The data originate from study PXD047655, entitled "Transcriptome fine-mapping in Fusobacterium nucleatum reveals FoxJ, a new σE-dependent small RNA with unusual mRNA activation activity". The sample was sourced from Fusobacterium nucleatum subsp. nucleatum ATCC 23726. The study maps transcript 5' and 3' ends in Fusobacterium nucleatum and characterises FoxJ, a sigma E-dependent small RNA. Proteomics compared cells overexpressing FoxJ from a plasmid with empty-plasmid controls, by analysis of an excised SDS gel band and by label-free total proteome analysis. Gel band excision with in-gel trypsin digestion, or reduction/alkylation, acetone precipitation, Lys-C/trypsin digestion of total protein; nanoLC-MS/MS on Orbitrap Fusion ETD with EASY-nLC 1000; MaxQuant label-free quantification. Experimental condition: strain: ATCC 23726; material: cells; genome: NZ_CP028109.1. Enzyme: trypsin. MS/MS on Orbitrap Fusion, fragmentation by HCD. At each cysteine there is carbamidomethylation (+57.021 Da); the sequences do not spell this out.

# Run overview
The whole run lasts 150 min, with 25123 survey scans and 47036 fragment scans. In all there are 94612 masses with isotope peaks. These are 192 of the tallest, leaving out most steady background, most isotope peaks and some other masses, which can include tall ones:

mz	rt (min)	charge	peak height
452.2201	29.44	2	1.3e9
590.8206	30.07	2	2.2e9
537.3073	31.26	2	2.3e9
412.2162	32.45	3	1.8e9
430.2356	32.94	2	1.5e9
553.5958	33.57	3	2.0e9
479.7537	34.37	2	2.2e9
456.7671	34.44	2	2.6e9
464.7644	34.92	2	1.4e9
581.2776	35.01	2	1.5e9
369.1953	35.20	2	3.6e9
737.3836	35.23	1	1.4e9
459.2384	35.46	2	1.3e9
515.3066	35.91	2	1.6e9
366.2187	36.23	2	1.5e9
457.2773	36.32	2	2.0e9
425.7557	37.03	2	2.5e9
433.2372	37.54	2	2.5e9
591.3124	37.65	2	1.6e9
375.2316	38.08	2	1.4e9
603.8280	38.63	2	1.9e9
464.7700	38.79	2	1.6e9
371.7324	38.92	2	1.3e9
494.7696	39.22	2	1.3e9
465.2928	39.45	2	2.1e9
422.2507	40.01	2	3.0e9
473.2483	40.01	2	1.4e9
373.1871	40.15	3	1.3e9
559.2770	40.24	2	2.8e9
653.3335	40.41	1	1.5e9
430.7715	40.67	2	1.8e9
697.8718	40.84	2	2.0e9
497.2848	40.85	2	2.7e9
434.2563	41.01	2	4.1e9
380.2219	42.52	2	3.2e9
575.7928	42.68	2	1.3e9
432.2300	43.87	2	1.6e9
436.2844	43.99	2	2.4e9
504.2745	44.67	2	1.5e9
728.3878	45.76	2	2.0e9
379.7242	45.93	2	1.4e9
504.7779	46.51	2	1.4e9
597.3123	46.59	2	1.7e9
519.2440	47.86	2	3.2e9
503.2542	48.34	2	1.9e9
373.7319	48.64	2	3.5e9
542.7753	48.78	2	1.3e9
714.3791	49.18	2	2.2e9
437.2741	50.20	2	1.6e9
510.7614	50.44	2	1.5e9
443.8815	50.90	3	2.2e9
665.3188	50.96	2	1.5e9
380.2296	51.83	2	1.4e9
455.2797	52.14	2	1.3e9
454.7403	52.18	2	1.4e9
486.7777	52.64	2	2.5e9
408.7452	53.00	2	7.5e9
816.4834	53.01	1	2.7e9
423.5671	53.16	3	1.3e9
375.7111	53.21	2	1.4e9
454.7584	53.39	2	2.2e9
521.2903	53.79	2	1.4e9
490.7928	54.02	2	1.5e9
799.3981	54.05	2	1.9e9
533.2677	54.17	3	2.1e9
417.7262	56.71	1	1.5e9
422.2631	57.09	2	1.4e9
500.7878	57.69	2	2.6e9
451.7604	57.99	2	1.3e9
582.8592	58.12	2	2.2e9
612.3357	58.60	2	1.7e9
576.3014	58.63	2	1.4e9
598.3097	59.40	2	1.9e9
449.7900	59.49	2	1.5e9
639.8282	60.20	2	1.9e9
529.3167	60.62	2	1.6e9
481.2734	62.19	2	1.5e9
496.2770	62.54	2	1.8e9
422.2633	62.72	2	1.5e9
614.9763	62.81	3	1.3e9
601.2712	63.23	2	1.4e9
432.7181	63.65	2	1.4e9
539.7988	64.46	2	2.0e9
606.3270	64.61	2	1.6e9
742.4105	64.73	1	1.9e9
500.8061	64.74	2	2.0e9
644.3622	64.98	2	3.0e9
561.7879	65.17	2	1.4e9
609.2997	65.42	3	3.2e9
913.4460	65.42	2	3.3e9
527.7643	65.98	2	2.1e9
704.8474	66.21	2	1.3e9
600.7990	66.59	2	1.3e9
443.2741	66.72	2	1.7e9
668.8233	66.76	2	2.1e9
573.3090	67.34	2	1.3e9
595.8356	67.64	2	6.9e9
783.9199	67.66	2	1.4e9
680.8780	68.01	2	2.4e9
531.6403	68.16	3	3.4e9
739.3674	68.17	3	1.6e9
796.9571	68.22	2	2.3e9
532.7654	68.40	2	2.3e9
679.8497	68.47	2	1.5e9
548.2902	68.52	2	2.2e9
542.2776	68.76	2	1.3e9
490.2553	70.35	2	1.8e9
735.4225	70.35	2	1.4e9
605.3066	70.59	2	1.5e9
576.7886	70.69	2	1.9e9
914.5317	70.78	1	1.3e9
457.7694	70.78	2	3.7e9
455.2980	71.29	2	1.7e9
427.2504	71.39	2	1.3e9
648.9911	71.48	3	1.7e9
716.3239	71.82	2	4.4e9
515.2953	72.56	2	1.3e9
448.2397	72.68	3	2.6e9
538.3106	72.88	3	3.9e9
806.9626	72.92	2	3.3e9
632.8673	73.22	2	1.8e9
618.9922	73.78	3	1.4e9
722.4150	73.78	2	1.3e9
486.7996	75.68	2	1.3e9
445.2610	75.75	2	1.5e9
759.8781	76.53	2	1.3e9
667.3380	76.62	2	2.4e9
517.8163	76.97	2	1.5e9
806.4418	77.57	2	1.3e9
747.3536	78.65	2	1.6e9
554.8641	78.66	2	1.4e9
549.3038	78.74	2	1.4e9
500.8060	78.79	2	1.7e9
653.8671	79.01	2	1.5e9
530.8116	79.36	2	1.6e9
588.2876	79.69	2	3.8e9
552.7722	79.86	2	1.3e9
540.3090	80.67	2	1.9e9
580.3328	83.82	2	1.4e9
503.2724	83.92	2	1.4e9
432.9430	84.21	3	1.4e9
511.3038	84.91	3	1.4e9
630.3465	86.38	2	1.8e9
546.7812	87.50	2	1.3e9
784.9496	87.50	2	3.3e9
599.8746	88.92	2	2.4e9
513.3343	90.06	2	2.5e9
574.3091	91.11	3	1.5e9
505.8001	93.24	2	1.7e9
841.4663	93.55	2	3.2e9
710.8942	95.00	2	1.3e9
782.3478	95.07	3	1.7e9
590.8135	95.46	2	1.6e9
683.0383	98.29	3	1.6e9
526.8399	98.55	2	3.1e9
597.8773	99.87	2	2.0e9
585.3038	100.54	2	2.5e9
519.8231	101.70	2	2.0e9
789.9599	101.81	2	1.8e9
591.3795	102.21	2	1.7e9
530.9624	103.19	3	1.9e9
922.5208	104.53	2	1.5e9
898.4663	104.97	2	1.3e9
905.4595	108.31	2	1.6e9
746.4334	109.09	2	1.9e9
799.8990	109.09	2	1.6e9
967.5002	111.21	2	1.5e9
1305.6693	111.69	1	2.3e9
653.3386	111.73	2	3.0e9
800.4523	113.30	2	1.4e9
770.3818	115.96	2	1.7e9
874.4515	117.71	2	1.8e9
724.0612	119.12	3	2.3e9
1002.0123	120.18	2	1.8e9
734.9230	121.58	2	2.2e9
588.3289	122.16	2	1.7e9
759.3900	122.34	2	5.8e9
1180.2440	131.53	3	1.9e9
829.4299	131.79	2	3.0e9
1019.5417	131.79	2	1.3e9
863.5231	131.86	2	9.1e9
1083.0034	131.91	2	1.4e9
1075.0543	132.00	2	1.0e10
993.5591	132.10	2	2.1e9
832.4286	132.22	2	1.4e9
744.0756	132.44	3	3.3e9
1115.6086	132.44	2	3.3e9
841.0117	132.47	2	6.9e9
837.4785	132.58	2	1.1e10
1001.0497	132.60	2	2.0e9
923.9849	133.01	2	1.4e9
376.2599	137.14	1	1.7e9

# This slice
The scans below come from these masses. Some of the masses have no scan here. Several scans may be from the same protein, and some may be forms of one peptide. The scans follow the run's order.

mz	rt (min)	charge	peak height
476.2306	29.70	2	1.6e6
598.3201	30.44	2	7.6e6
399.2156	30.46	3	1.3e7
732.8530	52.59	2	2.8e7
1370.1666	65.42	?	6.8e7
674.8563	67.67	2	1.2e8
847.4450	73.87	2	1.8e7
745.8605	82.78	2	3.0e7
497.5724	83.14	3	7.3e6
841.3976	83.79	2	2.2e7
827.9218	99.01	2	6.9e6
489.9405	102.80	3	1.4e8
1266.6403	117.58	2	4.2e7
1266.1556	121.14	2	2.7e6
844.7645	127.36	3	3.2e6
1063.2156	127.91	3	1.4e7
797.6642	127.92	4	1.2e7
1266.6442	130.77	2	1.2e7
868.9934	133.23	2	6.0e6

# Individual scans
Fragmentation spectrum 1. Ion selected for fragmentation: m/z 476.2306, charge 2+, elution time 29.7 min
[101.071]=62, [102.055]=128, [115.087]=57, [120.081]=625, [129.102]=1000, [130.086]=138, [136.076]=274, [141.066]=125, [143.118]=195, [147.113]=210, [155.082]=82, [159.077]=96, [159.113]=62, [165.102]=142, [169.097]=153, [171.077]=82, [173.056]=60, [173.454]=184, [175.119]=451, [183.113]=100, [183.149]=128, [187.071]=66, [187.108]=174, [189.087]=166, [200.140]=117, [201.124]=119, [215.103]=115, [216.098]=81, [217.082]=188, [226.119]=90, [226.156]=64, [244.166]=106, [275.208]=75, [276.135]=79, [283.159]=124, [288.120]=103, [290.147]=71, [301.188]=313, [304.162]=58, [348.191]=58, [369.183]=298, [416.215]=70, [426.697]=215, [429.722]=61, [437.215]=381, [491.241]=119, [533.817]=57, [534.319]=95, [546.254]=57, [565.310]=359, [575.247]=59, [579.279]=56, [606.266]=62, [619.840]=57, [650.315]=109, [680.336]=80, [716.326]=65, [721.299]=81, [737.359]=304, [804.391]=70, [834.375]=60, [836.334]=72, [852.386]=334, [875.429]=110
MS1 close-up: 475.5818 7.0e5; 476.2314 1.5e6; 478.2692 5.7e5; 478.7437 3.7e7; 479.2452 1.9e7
Labelled peaks:
mz,ion
175.119,y1
290.147,y2
437.215,y3
565.310,y4
283.159,y4++
680.336,y5
737.359,y6
369.183,y6++
852.386,y7
426.697,y7++
215.103,b2
834.375,y7-H2O
187.108,a2
120.081,imm F
Top hit: VDGDKFDR
ID confidence: very strong, 99%
From: Putative septation protein SpoVG (spoVG, Q8RH88)

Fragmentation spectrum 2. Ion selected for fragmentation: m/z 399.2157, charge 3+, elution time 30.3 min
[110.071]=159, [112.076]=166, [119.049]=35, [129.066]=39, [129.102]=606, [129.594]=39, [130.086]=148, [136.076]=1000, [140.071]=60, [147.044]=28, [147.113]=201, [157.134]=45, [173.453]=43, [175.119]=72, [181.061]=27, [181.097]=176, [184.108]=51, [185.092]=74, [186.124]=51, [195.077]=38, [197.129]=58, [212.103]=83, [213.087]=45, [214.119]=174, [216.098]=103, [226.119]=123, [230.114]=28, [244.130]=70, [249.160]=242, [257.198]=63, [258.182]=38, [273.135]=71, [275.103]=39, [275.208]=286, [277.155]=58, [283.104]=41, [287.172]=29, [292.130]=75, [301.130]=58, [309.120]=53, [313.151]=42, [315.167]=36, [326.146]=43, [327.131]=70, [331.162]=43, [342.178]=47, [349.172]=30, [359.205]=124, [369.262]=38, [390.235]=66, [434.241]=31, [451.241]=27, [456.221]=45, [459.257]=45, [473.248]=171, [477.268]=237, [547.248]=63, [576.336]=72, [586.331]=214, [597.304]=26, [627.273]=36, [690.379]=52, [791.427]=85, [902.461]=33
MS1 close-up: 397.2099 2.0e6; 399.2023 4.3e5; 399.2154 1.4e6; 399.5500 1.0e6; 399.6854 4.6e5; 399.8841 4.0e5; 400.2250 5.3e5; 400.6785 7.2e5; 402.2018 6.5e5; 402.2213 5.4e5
Labelled peaks:
mz,ion
147.113,y1
275.208,y2
390.235,y3
477.268,y4
576.336,y5
690.379,y6
791.427,y7
277.155,b2
129.102,y1-H2O
130.086,y1-NH3
257.198,y2-H2O
258.182,y2-NH3
129.594,y2-NH3++
459.257,y4-H2O
902.461,y8-NH3
451.241,y8-H2O++
249.160,a2
186.124,int NV-CO
212.103,int QT-H2O
214.119,int NV
216.098,int TN
230.114,int QT
244.130,int DK
292.130,int YQ
313.151,int SDK-H2O
315.167,int TNV
331.162,int SDK
136.076,imm Y
Top hit: LYQTNVSDKK
ID confidence: very strong, 99%
From: Uncharacterized protein (HMPREF0397_0060, D5RA25)

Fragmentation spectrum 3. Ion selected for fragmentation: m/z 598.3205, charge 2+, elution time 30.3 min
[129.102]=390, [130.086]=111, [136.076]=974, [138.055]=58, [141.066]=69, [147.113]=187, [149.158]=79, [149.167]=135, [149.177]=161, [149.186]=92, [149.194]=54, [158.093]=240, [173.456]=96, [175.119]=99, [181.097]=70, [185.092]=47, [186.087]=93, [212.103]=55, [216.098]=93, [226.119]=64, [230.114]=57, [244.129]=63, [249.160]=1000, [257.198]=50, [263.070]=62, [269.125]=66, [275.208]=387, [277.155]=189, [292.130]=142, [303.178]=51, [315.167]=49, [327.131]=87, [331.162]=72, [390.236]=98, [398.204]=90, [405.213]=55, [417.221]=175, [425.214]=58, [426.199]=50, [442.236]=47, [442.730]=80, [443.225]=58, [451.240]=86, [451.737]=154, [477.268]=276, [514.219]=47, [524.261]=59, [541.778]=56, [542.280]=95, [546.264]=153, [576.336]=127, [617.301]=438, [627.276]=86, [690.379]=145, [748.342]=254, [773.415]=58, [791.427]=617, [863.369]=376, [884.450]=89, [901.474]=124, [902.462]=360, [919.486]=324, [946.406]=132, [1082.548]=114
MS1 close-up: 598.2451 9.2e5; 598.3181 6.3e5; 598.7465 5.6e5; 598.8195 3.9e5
The same neutral mass as scan 2, in a different charge state and at about the same time. Shared peaks include scan 2's b2, y1, y2, y3, y4, y5, y6 and y7.
Labelled peaks:
mz,ion
147.113,y1
275.208,y2
390.236,y3
477.268,y4
576.336,y5
690.379,y6
791.427,y7
919.486,y8
1082.548,y9
541.778,y9++
277.155,b2
405.213,b3
129.102,y1-H2O
130.086,y1-NH3
257.198,y2-H2O
773.415,y7-H2O
901.474,y8-H2O
902.462,y8-NH3
451.240,y8-H2O++
451.737,y8-NH3++
249.160,a2
212.103,int QT-H2O
216.098,int TN
230.114,int QT
244.129,int DK
292.130,int YQ
315.167,int TNV
331.162,int SDK
443.225,int QTNV
136.076,imm Y
Top hit: LYQTNVSDKK
ID confidence: very strong, 99%
From: Uncharacterized protein (HMPREF0397_0060, D5RA25)
Probable co-eluting peptide: NAM(+15.99)DMAENQR [z=2] - y1 175.119, b2 186.087, y2 303.178, y3 417.221, y4 546.264, y5 617.301, y6 748.342, y7 863.369

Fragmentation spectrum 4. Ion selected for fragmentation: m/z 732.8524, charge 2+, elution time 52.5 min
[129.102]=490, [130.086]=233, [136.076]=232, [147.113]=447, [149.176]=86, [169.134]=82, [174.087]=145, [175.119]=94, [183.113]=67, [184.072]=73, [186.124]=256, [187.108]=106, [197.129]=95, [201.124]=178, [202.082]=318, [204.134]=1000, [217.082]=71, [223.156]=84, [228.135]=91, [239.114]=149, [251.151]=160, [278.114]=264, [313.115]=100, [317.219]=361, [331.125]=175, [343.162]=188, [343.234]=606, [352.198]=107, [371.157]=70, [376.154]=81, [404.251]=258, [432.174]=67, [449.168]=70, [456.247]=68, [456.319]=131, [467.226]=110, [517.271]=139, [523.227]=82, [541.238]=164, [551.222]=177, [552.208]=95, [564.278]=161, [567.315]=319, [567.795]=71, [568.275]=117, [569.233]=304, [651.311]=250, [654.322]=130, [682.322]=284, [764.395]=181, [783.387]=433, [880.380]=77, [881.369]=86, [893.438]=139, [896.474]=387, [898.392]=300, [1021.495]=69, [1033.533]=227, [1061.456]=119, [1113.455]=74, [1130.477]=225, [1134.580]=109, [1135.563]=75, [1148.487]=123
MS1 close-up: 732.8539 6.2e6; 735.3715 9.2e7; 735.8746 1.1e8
Labelled peaks:
mz,ion
147.113,y1
204.134,y2
317.219,y3
404.251,y4
567.315,y5
783.387,y7
896.474,y8
1033.533,y9
517.271,y9++
1134.580,y10
567.795,y10++
202.082,b2
331.125,b3
432.174,b4
569.233,b5
682.322,b6
898.392,b8
1061.456,b9
1148.487,b10
129.102,y1-H2O
130.086,y1-NH3
186.124,y2-H2O
187.108,y2-NH3
184.072,b2-H2O
313.115,b3-H2O
551.222,b5-H2O
552.208,b5-NH3
880.380,b8-H2O
881.369,b8-NH3
1130.477,b10-H2O
174.087,a2
541.238,a5
654.322,a6
183.113,int SL-H2O
201.124,int SL
217.082,int SE
223.156,int HL-CO
239.114,int TH
251.151,int HL
352.198,int THL
467.226,int HLTD
136.076,imm Y
Top hit: NSETHLTDYSLGK
ID confidence: very strong, 99%
From: Uncharacterized protein (HMPREF0397_0060, D5RA25)

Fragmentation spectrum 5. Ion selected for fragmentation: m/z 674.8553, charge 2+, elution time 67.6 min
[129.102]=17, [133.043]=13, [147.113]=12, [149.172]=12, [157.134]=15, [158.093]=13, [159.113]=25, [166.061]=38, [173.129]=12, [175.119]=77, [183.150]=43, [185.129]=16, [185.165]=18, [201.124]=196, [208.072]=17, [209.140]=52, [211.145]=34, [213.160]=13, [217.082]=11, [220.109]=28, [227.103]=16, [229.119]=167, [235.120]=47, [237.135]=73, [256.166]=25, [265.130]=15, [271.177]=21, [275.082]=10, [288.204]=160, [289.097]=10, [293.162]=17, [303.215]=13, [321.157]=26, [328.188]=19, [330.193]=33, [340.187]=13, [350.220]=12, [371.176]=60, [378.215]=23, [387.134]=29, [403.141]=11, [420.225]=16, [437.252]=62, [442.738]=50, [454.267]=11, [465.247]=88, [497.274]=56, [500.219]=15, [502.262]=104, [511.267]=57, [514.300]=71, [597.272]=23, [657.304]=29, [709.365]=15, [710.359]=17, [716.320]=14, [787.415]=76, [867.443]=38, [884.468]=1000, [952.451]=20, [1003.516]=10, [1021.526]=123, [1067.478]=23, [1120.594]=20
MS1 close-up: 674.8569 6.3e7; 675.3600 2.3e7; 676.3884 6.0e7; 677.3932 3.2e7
Labelled peaks:
mz,ion
175.119,y1
288.204,y2
514.300,y4
787.415,y6
884.468,y7
442.738,y7++
1021.526,y8
511.267,y8++
1120.594,y9
229.119,b2
328.188,b3
465.247,b4
158.093,y1-NH3
271.177,y2-NH3
497.274,y4-NH3
657.304,y5-NH3
867.443,y7-NH3
1003.516,y8-H2O
502.262,y8-H2O++
201.124,a2
437.252,a4
183.150,int PI-CO
185.165,int IV-CO
209.140,int VH-CO
211.145,int PI
213.160,int IV
227.103,int PE
235.120,int HP
237.135,int VH
340.187,int PEL
350.220,int IVH
371.176,int PIC
387.134,int CPE
500.219,int ICPE
597.272,int PICPE
710.359,int PICPEL
133.043,imm C(cam)
Top hit: DIVHPICPELR
ID confidence: very strong, 99%
From: Putative septation protein SpoVG (spoVG, Q8RH88)

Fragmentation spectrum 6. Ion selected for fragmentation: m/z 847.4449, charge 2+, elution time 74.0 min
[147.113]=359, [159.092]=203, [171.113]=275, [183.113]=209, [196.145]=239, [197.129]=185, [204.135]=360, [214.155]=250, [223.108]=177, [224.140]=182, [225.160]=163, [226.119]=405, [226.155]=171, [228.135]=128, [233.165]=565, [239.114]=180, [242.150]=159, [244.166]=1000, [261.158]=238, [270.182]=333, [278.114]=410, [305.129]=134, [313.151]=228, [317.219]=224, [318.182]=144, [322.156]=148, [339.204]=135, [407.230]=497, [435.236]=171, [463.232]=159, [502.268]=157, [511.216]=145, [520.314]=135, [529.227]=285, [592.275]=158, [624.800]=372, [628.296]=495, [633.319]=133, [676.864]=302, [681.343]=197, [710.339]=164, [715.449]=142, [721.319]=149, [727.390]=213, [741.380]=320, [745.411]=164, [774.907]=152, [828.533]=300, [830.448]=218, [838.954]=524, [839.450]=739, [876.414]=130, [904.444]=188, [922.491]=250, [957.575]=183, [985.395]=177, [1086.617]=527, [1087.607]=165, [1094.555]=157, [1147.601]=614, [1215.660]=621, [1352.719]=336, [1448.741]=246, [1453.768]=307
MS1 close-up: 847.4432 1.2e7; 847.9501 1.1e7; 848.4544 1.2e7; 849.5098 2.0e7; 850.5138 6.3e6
Labelled peaks:
mz,ion
147.113,y1
244.166,y2
407.230,y3
520.314,y4
922.491,y8
1147.601,y10
171.113,b2
270.182,b3
226.155,y2-H2O
Top hit: IGVYNPQSSEVIYPK
ID confidence: very strong, 99%
From: Uncharacterized protein (HMPREF0397_0060, D5RA25)
Probable co-eluting peptide: QLTHEEEIREILGK [z=2] - y2 204.135, b2 242.150, y3 317.219, y6 715.449, y7 828.533, y8 957.575, y9 1086.617, y10 1215.660, y11 1352.719, y12 1453.768

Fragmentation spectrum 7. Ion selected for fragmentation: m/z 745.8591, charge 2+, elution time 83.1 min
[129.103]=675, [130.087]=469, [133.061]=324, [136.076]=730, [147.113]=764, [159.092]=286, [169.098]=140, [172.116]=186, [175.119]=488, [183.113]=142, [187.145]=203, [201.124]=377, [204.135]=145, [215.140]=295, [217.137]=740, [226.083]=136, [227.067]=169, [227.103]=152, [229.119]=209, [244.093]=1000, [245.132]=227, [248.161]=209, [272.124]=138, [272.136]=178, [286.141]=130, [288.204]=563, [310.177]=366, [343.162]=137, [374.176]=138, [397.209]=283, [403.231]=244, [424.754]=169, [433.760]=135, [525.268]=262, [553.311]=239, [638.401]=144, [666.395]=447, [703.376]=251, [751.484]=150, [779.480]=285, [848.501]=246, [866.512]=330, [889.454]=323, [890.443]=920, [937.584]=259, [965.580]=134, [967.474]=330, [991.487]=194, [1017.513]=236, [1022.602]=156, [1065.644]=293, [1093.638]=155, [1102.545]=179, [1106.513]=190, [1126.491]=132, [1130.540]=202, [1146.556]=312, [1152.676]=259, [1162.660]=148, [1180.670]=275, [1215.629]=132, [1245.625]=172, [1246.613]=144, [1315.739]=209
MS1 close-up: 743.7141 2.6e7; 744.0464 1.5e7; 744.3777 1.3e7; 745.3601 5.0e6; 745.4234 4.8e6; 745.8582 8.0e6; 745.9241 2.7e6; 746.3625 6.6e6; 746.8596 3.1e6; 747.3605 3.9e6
Labelled peaks:
mz,ion
147.113,y1
245.132,b2
374.176,b3
129.103,y1-H2O
130.087,y1-NH3
217.137,a2
Top hit: MIEFIDMEHTPK
ID confidence: moderate, 80%
From: Methyltransferase domain-containing protein (HMPREF0397_1389, D5RDV4), if the peptide is right
Probable co-eluting peptide: RDLPAILSVGASYK [z=2] - b2 272.136, y2 310.177, y3 397.209, y5 525.268, b5 553.311, b6 666.395, b7 779.480, b8 866.512, b9 965.580, b10 1022.602, b11 1093.638, b12 1180.670

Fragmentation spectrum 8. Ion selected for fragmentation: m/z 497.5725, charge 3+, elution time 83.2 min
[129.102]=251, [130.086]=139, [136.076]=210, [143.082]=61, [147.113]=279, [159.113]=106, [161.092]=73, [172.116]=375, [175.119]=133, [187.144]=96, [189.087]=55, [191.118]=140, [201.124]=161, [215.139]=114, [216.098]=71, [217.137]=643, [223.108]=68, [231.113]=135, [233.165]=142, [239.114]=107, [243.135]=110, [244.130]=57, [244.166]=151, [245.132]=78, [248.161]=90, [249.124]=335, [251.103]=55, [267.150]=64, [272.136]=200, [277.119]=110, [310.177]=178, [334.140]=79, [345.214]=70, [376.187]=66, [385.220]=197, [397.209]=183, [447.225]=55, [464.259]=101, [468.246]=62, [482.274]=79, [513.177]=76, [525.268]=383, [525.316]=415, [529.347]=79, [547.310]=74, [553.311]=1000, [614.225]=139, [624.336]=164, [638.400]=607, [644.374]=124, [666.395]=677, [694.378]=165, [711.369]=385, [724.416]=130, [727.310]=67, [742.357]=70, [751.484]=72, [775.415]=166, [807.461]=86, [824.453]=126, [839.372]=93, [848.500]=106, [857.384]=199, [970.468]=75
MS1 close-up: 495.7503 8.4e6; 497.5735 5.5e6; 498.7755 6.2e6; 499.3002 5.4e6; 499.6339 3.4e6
Labelled peaks:
mz,ion
147.113,y1
244.166,y2
345.214,y3
482.274,y4
742.357,y6
857.384,y7
970.468,y8
245.132,b2
129.102,y1-H2O
130.086,y1-NH3
464.259,y4-H2O
839.372,y7-H2O
217.137,a2
Top hit: MIEFIDMEHTPK
ID confidence: very strong, 99%
From: Methyltransferase domain-containing protein (HMPREF0397_1389, D5RDV4)
Probable co-eluting peptide: RDLPAILSVGASYK [z=3] - b2 272.136, y2 310.177, b3 385.220, y3 397.209, y4 468.246, y5 525.268, b5 553.311, y6 624.336, b6 666.395, y7 711.369, y8 824.453

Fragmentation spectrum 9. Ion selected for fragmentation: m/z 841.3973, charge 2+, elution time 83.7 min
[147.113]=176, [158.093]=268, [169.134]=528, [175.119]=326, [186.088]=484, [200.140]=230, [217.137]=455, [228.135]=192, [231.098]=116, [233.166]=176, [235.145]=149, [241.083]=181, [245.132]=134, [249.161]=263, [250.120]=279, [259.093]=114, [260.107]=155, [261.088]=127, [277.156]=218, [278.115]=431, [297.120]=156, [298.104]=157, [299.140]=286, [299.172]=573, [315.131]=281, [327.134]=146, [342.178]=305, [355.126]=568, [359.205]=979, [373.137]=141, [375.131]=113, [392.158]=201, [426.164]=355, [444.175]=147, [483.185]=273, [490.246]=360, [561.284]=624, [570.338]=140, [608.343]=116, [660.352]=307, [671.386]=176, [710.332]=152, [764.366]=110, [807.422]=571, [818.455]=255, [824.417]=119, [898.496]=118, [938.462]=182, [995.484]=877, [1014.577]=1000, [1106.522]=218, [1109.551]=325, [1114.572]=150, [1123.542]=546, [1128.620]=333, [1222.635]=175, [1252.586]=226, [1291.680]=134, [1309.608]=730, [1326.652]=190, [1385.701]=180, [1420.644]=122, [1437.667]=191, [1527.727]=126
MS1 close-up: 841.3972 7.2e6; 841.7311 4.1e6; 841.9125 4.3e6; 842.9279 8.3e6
Labelled peaks:
mz,ion
175.119,y1
359.205,y3
490.246,y4
561.284,y5
660.352,y6
807.422,y7
938.462,y8
995.484,y9
1123.542,y10
1252.586,y11
1309.608,y12
1437.667,y13
245.132,b2
1420.644,b13
158.093,y1-NH3
342.178,y3-NH3
1106.522,y10-NH3
710.332,y13-H2O++
217.137,a2
186.088,int QG
260.107,int MQ
297.120,int QGE-H2O
315.131,int QGE
Top hit: LMQGEQGMFVAMPSR
ID confidence: very strong, 99%
From: Putative septation protein SpoVG (spoVG, Q8RH88)
Probable co-eluting peptide: NYNYNPVFTGIQPR [z=2] - b2 278.115, b3 392.158, y5 570.338, y6 671.386, y7 818.455, y9 1014.577, y10 1128.620, y11 1291.680

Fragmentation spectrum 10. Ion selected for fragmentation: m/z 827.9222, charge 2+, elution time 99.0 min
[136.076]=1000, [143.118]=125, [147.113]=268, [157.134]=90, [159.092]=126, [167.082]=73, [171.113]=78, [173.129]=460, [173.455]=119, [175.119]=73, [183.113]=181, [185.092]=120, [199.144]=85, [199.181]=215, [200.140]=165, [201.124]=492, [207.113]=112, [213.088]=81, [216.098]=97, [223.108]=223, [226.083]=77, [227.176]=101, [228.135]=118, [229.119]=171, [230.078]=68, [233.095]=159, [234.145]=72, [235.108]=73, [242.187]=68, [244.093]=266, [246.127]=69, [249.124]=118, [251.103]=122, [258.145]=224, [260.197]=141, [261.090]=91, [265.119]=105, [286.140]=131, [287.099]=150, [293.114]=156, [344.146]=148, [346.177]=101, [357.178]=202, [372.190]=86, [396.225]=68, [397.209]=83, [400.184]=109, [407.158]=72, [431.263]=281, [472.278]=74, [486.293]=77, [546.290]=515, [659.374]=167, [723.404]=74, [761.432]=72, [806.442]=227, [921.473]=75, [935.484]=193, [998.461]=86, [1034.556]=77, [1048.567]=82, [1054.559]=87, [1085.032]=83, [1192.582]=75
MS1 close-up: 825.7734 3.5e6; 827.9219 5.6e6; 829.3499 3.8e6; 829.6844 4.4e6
Labelled peaks:
mz,ion
147.113,y1
260.197,y2
431.263,y4
546.290,y5
659.374,y6
806.442,y7
935.484,y8
1048.567,y9
201.124,b2
242.187,y2-H2O
183.113,b2-H2O
346.177,b3-H2O
173.129,a2
200.140,int NL-CO
216.098,int EN-CO
223.108,int SY-CO
226.083,int EN-H2O
228.135,int NL
229.119,int LN(+0.98)
244.093,int EN
251.103,int SY
265.119,int YE-CO
286.140,int LN(+0.98)G
287.099,int N(+0.98)GN
293.114,int YE
357.178,int ENL
400.184,int LN(+0.98)GN
407.158,int YEN
136.076,imm Y
Top hit: LSYENLEFLN(+0.98)GNIK
ID confidence: very strong, 98%
From: Methyltransferase domain-containing protein (HMPREF0397_1389, D5RDV4)

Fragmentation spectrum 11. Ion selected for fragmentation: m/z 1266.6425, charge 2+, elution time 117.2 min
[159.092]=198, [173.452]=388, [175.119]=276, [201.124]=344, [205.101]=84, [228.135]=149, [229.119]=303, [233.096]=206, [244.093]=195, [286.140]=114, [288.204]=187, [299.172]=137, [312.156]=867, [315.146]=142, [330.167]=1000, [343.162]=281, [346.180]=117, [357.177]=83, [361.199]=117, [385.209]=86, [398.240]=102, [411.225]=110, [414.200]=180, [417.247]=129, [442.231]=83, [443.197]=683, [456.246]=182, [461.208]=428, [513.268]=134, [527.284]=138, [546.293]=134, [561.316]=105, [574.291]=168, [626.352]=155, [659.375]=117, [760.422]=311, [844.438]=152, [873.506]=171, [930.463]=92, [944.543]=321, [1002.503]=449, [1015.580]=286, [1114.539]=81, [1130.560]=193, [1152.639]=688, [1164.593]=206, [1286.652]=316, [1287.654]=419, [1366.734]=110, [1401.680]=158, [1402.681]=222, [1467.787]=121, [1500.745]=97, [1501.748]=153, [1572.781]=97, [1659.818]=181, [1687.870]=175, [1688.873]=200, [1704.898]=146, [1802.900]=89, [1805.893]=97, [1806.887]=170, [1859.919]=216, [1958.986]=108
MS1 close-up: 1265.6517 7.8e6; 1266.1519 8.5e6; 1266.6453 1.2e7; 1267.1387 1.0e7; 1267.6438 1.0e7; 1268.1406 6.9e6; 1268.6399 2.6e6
Labelled peaks:
mz,ion
175.119,y1
288.204,y2
417.247,y3
546.293,y4
659.375,y5
760.422,y6
873.506,y7
944.543,y8
1015.580,y9
1152.639,y10
1366.734,y12
1467.787,y13
1687.870,y15
844.438,y15++
1802.900,y16
1859.919,y17
930.463,y17++
1958.986,y18
229.119,b2
330.167,b3
461.208,b4
574.291,b5
312.156,b3-H2O
443.197,b4-H2O
201.124,a2
205.101,int TM-CO
233.096,int TM
346.180,int ITM
385.209,int IVGN(+0.98)
1688.873,y15 iso1
Top hit: DITMIVGN(+0.98)GYTVDHAAITLEELR
ID confidence: very strong, 99%
From: L-erythro-3,5-diaminohexanoate dehydrogenase (kdd, Q8RHX3)

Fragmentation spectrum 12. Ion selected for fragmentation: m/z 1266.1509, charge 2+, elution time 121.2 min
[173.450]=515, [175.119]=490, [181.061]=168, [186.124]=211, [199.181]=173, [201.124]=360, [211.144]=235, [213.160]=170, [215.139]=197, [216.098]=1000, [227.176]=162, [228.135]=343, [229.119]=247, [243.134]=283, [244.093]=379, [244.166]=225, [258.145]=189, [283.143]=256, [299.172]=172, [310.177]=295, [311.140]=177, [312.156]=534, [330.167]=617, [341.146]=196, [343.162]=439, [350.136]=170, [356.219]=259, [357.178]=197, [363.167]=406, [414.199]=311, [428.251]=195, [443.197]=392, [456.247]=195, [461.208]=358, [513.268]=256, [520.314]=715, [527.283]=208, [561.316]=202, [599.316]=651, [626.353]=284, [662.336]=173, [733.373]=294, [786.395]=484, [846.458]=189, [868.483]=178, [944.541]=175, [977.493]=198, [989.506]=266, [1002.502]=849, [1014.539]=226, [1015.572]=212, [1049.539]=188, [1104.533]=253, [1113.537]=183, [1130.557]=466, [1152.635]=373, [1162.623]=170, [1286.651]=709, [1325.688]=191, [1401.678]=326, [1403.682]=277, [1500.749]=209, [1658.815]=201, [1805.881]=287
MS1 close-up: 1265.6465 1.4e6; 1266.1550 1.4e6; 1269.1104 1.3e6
Relative to scan 11, this peptide measures about 0.98 Da lighter. Recurring here: scan 11's b2, b3, b4, y1, y8, y9 and y10.
Labelled peaks:
mz,ion
175.119,y1
944.541,y8
1015.572,y9
1152.635,y10
229.119,b2
330.167,b3
461.208,b4
312.156,b3-H2O
443.197,b4-H2O
1113.537,b21-H2O++
201.124,a2
Top hit: DITMIVGNGYTVDHAAITLEELR
ID confidence: strong, 90%
From: L-erythro-3,5-diaminohexanoate dehydrogenase (kdd, Q8RHX3)

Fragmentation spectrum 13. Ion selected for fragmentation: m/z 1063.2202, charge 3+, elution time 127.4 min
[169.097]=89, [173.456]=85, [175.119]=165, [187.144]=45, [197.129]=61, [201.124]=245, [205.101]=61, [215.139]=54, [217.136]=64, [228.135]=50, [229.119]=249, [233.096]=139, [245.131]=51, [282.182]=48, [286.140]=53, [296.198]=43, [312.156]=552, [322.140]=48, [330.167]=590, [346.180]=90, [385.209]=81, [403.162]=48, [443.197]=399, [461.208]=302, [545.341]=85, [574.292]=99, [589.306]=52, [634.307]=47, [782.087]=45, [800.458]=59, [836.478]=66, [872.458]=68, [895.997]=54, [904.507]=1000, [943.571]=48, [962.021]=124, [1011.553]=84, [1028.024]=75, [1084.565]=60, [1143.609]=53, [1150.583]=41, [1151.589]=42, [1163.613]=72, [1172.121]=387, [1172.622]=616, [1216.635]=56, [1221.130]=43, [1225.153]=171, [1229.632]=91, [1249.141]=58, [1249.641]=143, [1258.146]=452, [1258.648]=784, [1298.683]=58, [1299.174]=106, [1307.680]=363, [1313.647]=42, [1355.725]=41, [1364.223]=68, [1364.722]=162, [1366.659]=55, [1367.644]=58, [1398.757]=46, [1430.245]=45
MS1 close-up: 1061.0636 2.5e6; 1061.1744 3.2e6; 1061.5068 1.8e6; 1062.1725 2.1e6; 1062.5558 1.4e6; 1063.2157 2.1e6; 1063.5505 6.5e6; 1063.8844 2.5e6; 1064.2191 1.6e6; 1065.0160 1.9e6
Compared with scan 11, this peptide measures about 655.37 Da heavier. Recurring here: scan 11's b2, b3, b4, b5 and y1. Shifted by that mass, divided by the ion's charge: scan 11's y2 to 943.571 (y8 here), y15++ to 1172.121 (y21++ here), y17++ to 1258.146 (y23++ here).
Labelled peaks:
mz,ion
175.119,y1
545.341,y5
943.571,y8
800.458,y14++
904.507,y16++
962.021,y17++
1011.553,y18++
1143.609,y20++
1172.121,y21++
1229.632,y22++
1258.146,y23++
1307.680,y24++
1364.223,y25++
229.119,b2
330.167,b3
461.208,b4
574.292,b5
1398.757,y12-NH3
895.997,y16-NH3++
1163.613,y21-NH3++
1221.130,y22-NH3++
1249.641,y23-NH3++
1298.683,y24-H2O++
1299.174,y24-NH3++
312.156,b3-H2O
443.197,b4-H2O
1313.647,b24-NH3++
201.124,a2
187.144,int IT-CO
197.129,int IT-H2O
205.101,int TM-CO
215.139,int IT
217.136,int MI-CO
233.096,int TM
245.131,int MI
322.140,int GYT
346.180,int ITM
385.209,int IVGN(+0.98)
1172.622,y21++ iso1
1258.648,y23++ iso1
1364.722,y25++ iso1
Top hit: DITMIVGN(+0.98)GYTVDHAAITLEELRESAVLR
ID confidence: very strong, 98%
From: L-erythro-3,5-diaminohexanoate dehydrogenase (kdd, Q8RHX3)

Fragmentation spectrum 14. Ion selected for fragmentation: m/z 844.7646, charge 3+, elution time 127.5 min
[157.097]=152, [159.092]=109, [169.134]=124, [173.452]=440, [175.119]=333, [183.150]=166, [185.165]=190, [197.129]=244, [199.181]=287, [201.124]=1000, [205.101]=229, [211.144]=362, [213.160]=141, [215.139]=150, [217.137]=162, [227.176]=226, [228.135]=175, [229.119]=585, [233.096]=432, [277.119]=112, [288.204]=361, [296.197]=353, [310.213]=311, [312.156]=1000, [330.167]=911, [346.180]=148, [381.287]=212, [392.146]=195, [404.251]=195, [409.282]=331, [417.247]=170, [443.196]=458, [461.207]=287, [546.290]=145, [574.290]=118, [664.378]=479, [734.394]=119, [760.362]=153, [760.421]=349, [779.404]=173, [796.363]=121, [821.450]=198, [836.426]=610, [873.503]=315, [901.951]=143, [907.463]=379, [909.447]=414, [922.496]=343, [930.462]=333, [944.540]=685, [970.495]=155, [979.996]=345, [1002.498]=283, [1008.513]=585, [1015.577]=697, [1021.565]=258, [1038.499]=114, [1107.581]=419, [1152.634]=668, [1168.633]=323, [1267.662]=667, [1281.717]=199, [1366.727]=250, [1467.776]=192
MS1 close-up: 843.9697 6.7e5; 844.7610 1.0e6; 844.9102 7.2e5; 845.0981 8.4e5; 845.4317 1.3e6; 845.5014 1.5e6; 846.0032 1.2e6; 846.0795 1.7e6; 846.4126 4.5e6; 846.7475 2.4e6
The same neutral mass as scan 11, in a different charge state, but 10 min later. The peaks in common include that scan's y6, y7, y8, y9, y10, y12, y13 and y17++.
Labelled peaks:
mz,ion
175.119,y1
288.204,y2
417.247,y3
546.290,y4
760.421,y6
873.503,y7
944.540,y8
1015.577,y9
1152.634,y10
1267.662,y11
1366.727,y12
1467.776,y13
734.394,y13++
901.951,y16++
930.462,y17++
979.996,y18++
229.119,b2
330.167,b3
461.207,b4
574.290,b5
312.156,b3-H2O
443.196,b4-H2O
201.124,a2
157.097,int VG
185.165,int IV-CO
197.129,int IT-H2O
205.101,int TM-CO
213.160,int IV
215.139,int IT
233.096,int TM
346.180,int ITM
Top hit: DITMIVGN(+0.98)GYTVDHAAITLEELR
ID confidence: strong, 95%
From: L-erythro-3,5-diaminohexanoate dehydrogenase (kdd, Q8RHX3)

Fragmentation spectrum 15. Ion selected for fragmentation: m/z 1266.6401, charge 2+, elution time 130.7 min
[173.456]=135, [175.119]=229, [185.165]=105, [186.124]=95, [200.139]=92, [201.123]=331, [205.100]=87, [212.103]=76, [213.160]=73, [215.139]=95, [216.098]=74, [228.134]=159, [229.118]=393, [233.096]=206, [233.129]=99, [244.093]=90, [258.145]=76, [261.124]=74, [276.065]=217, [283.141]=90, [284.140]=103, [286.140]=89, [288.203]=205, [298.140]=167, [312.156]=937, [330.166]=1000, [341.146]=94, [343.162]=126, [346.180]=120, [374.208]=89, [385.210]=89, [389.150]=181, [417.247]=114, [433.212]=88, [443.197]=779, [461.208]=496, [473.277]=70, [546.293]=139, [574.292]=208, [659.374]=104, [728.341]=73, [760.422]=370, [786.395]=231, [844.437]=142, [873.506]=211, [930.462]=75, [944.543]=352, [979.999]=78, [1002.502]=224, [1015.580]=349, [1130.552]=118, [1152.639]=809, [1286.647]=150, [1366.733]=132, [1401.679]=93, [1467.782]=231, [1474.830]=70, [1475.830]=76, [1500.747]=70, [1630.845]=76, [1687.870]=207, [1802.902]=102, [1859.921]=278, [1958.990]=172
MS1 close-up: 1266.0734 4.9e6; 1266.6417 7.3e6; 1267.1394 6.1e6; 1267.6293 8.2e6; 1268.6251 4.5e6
Same precursor as scan 11, but 14 min later. The peaks in common include that scan's y12, y13, y15, y15++, y16, y17, y17++ and y18.
Labelled peaks:
mz,ion
175.119,y1
288.203,y2
417.247,y3
546.293,y4
659.374,y5
760.422,y6
873.506,y7
944.543,y8
1015.580,y9
1152.639,y10
1366.733,y12
1467.782,y13
1630.845,y14
1687.870,y15
844.437,y15++
1802.902,y16
1859.921,y17
930.462,y17++
1958.990,y18
979.999,y18++
229.118,b2
330.166,b3
461.208,b4
574.292,b5
312.156,b3-H2O
443.197,b4-H2O
201.123,a2
433.212,a4
185.165,int IV-CO
205.100,int TM-CO
213.160,int IV
215.139,int IT
233.096,int TM
346.180,int ITM
385.210,int IVGN(+0.98)
Top hit: DITMIVGN(+0.98)GYTVDHAAITLEELR
ID confidence: very strong, 99%
From: L-erythro-3,5-diaminohexanoate dehydrogenase (kdd, Q8RHX3)

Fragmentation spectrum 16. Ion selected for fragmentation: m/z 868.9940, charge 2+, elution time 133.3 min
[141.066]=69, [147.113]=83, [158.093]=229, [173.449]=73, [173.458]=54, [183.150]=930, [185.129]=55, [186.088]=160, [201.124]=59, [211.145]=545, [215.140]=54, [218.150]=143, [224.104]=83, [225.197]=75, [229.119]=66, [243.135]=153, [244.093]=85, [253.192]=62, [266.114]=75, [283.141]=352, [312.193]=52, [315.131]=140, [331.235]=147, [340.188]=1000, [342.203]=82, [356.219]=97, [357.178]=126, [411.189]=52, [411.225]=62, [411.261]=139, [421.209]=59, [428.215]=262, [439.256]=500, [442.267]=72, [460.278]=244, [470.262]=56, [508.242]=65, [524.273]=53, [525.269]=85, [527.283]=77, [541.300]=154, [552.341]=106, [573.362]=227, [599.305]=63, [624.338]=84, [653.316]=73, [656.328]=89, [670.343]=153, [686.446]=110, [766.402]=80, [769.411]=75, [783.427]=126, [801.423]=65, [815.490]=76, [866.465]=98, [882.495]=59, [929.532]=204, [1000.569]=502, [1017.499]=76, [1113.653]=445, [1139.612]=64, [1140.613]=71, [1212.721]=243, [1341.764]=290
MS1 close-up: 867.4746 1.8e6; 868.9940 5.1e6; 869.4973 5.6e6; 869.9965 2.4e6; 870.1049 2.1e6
Labelled peaks:
mz,ion
147.113,y1
218.150,y2
331.235,y3
460.278,y4
573.362,y5
686.446,y6
815.490,y7
929.532,y8
1000.569,y9
1113.653,y10
1212.721,y11
1341.764,y12
186.088,b2
283.141,b3
525.269,b5
624.338,b6
201.124,y2-NH3
442.267,y4-H2O
266.114,b3-NH3
508.242,b5-NH3
158.093,a2
315.131,int ANE
340.188,int PIE
342.203,int IEV
356.219,int EII
357.178,int NEI
411.225,int APIE
428.215,int IANE
439.256,int PIEV
470.262,int NEII
552.341,int PIEVI
Top hit: NAPIEVIANEIIELAK
ID confidence: very strong, 99%
From: Transcription antitermination protein NusB (nusB, Q8RII1)

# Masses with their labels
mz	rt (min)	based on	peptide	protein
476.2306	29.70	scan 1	VDGDKFDR	spoVG
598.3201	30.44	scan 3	LYQTNVSDKK	Uncharacterized protein (D5RA25)
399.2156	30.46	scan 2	LYQTNVSDKK	Uncharacterized protein (D5RA25)
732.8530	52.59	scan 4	NSETHLTDYSLGK	Uncharacterized protein (D5RA25)
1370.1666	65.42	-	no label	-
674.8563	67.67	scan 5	DIVHPICPELR	spoVG
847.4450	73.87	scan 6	IGVYNPQSSEVIYPK	Uncharacterized protein (D5RA25)
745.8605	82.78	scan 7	MIEFIDMEHTPK (uncertain)	Methyltransferase domain-containing protein (D5RDV4), if the peptide is right
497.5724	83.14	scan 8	MIEFIDMEHTPK	Methyltransferase domain-containing protein (D5RDV4)
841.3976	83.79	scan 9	LMQGEQGMFVAMPSR	spoVG
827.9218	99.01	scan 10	LSYENLEFLN(+0.98)GNIK	Methyltransferase domain-containing protein (D5RDV4)
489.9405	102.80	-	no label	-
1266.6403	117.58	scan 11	DITMIVGN(+0.98)GYTVDHAAITLEELR	kdd
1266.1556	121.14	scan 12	DITMIVGNGYTVDHAAITLEELR	kdd
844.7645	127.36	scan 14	DITMIVGN(+0.98)GYTVDHAAITLEELR	kdd
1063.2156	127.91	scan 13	DITMIVGN(+0.98)GYTVDHAAITLEELRESAVLR	kdd
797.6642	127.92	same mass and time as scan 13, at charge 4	DITMIVGN(+0.98)GYTVDHAAITLEELRESAVLR	kdd
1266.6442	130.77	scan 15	DITMIVGN(+0.98)GYTVDHAAITLEELR	kdd
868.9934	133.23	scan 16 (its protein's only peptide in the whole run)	NAPIEVIANEIIELAK	nusB (rests on one peptide)

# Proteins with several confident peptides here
- Scans 1, 5 and 9: 3 peptides of Putative septation protein SpoVG (spoVG, Q8RH88). These scans cover residues 11-18, 38-52 and 61-71 of its 93 residues.
- Scans 2, 3, 4 and 6: 3 peptides of Uncharacterized protein (HMPREF0397_0060, D5RA25). These scans cover residues 76-88, 116-130 and 220-229 of its 256 residues.
- Scans 8 and 10: 2 peptides of Methyltransferase domain-containing protein (HMPREF0397_1389, D5RDV4). These scans cover residues 234-247 and 344-355 of its 408 residues. Scan 7 may belong here too.
- Scans 11, 12, 13, 14 and 15: 2 peptides of L-erythro-3,5-diaminohexanoate dehydrogenase (kdd, Q8RHX3). These scans cover residues 309-337 of its 345 residues.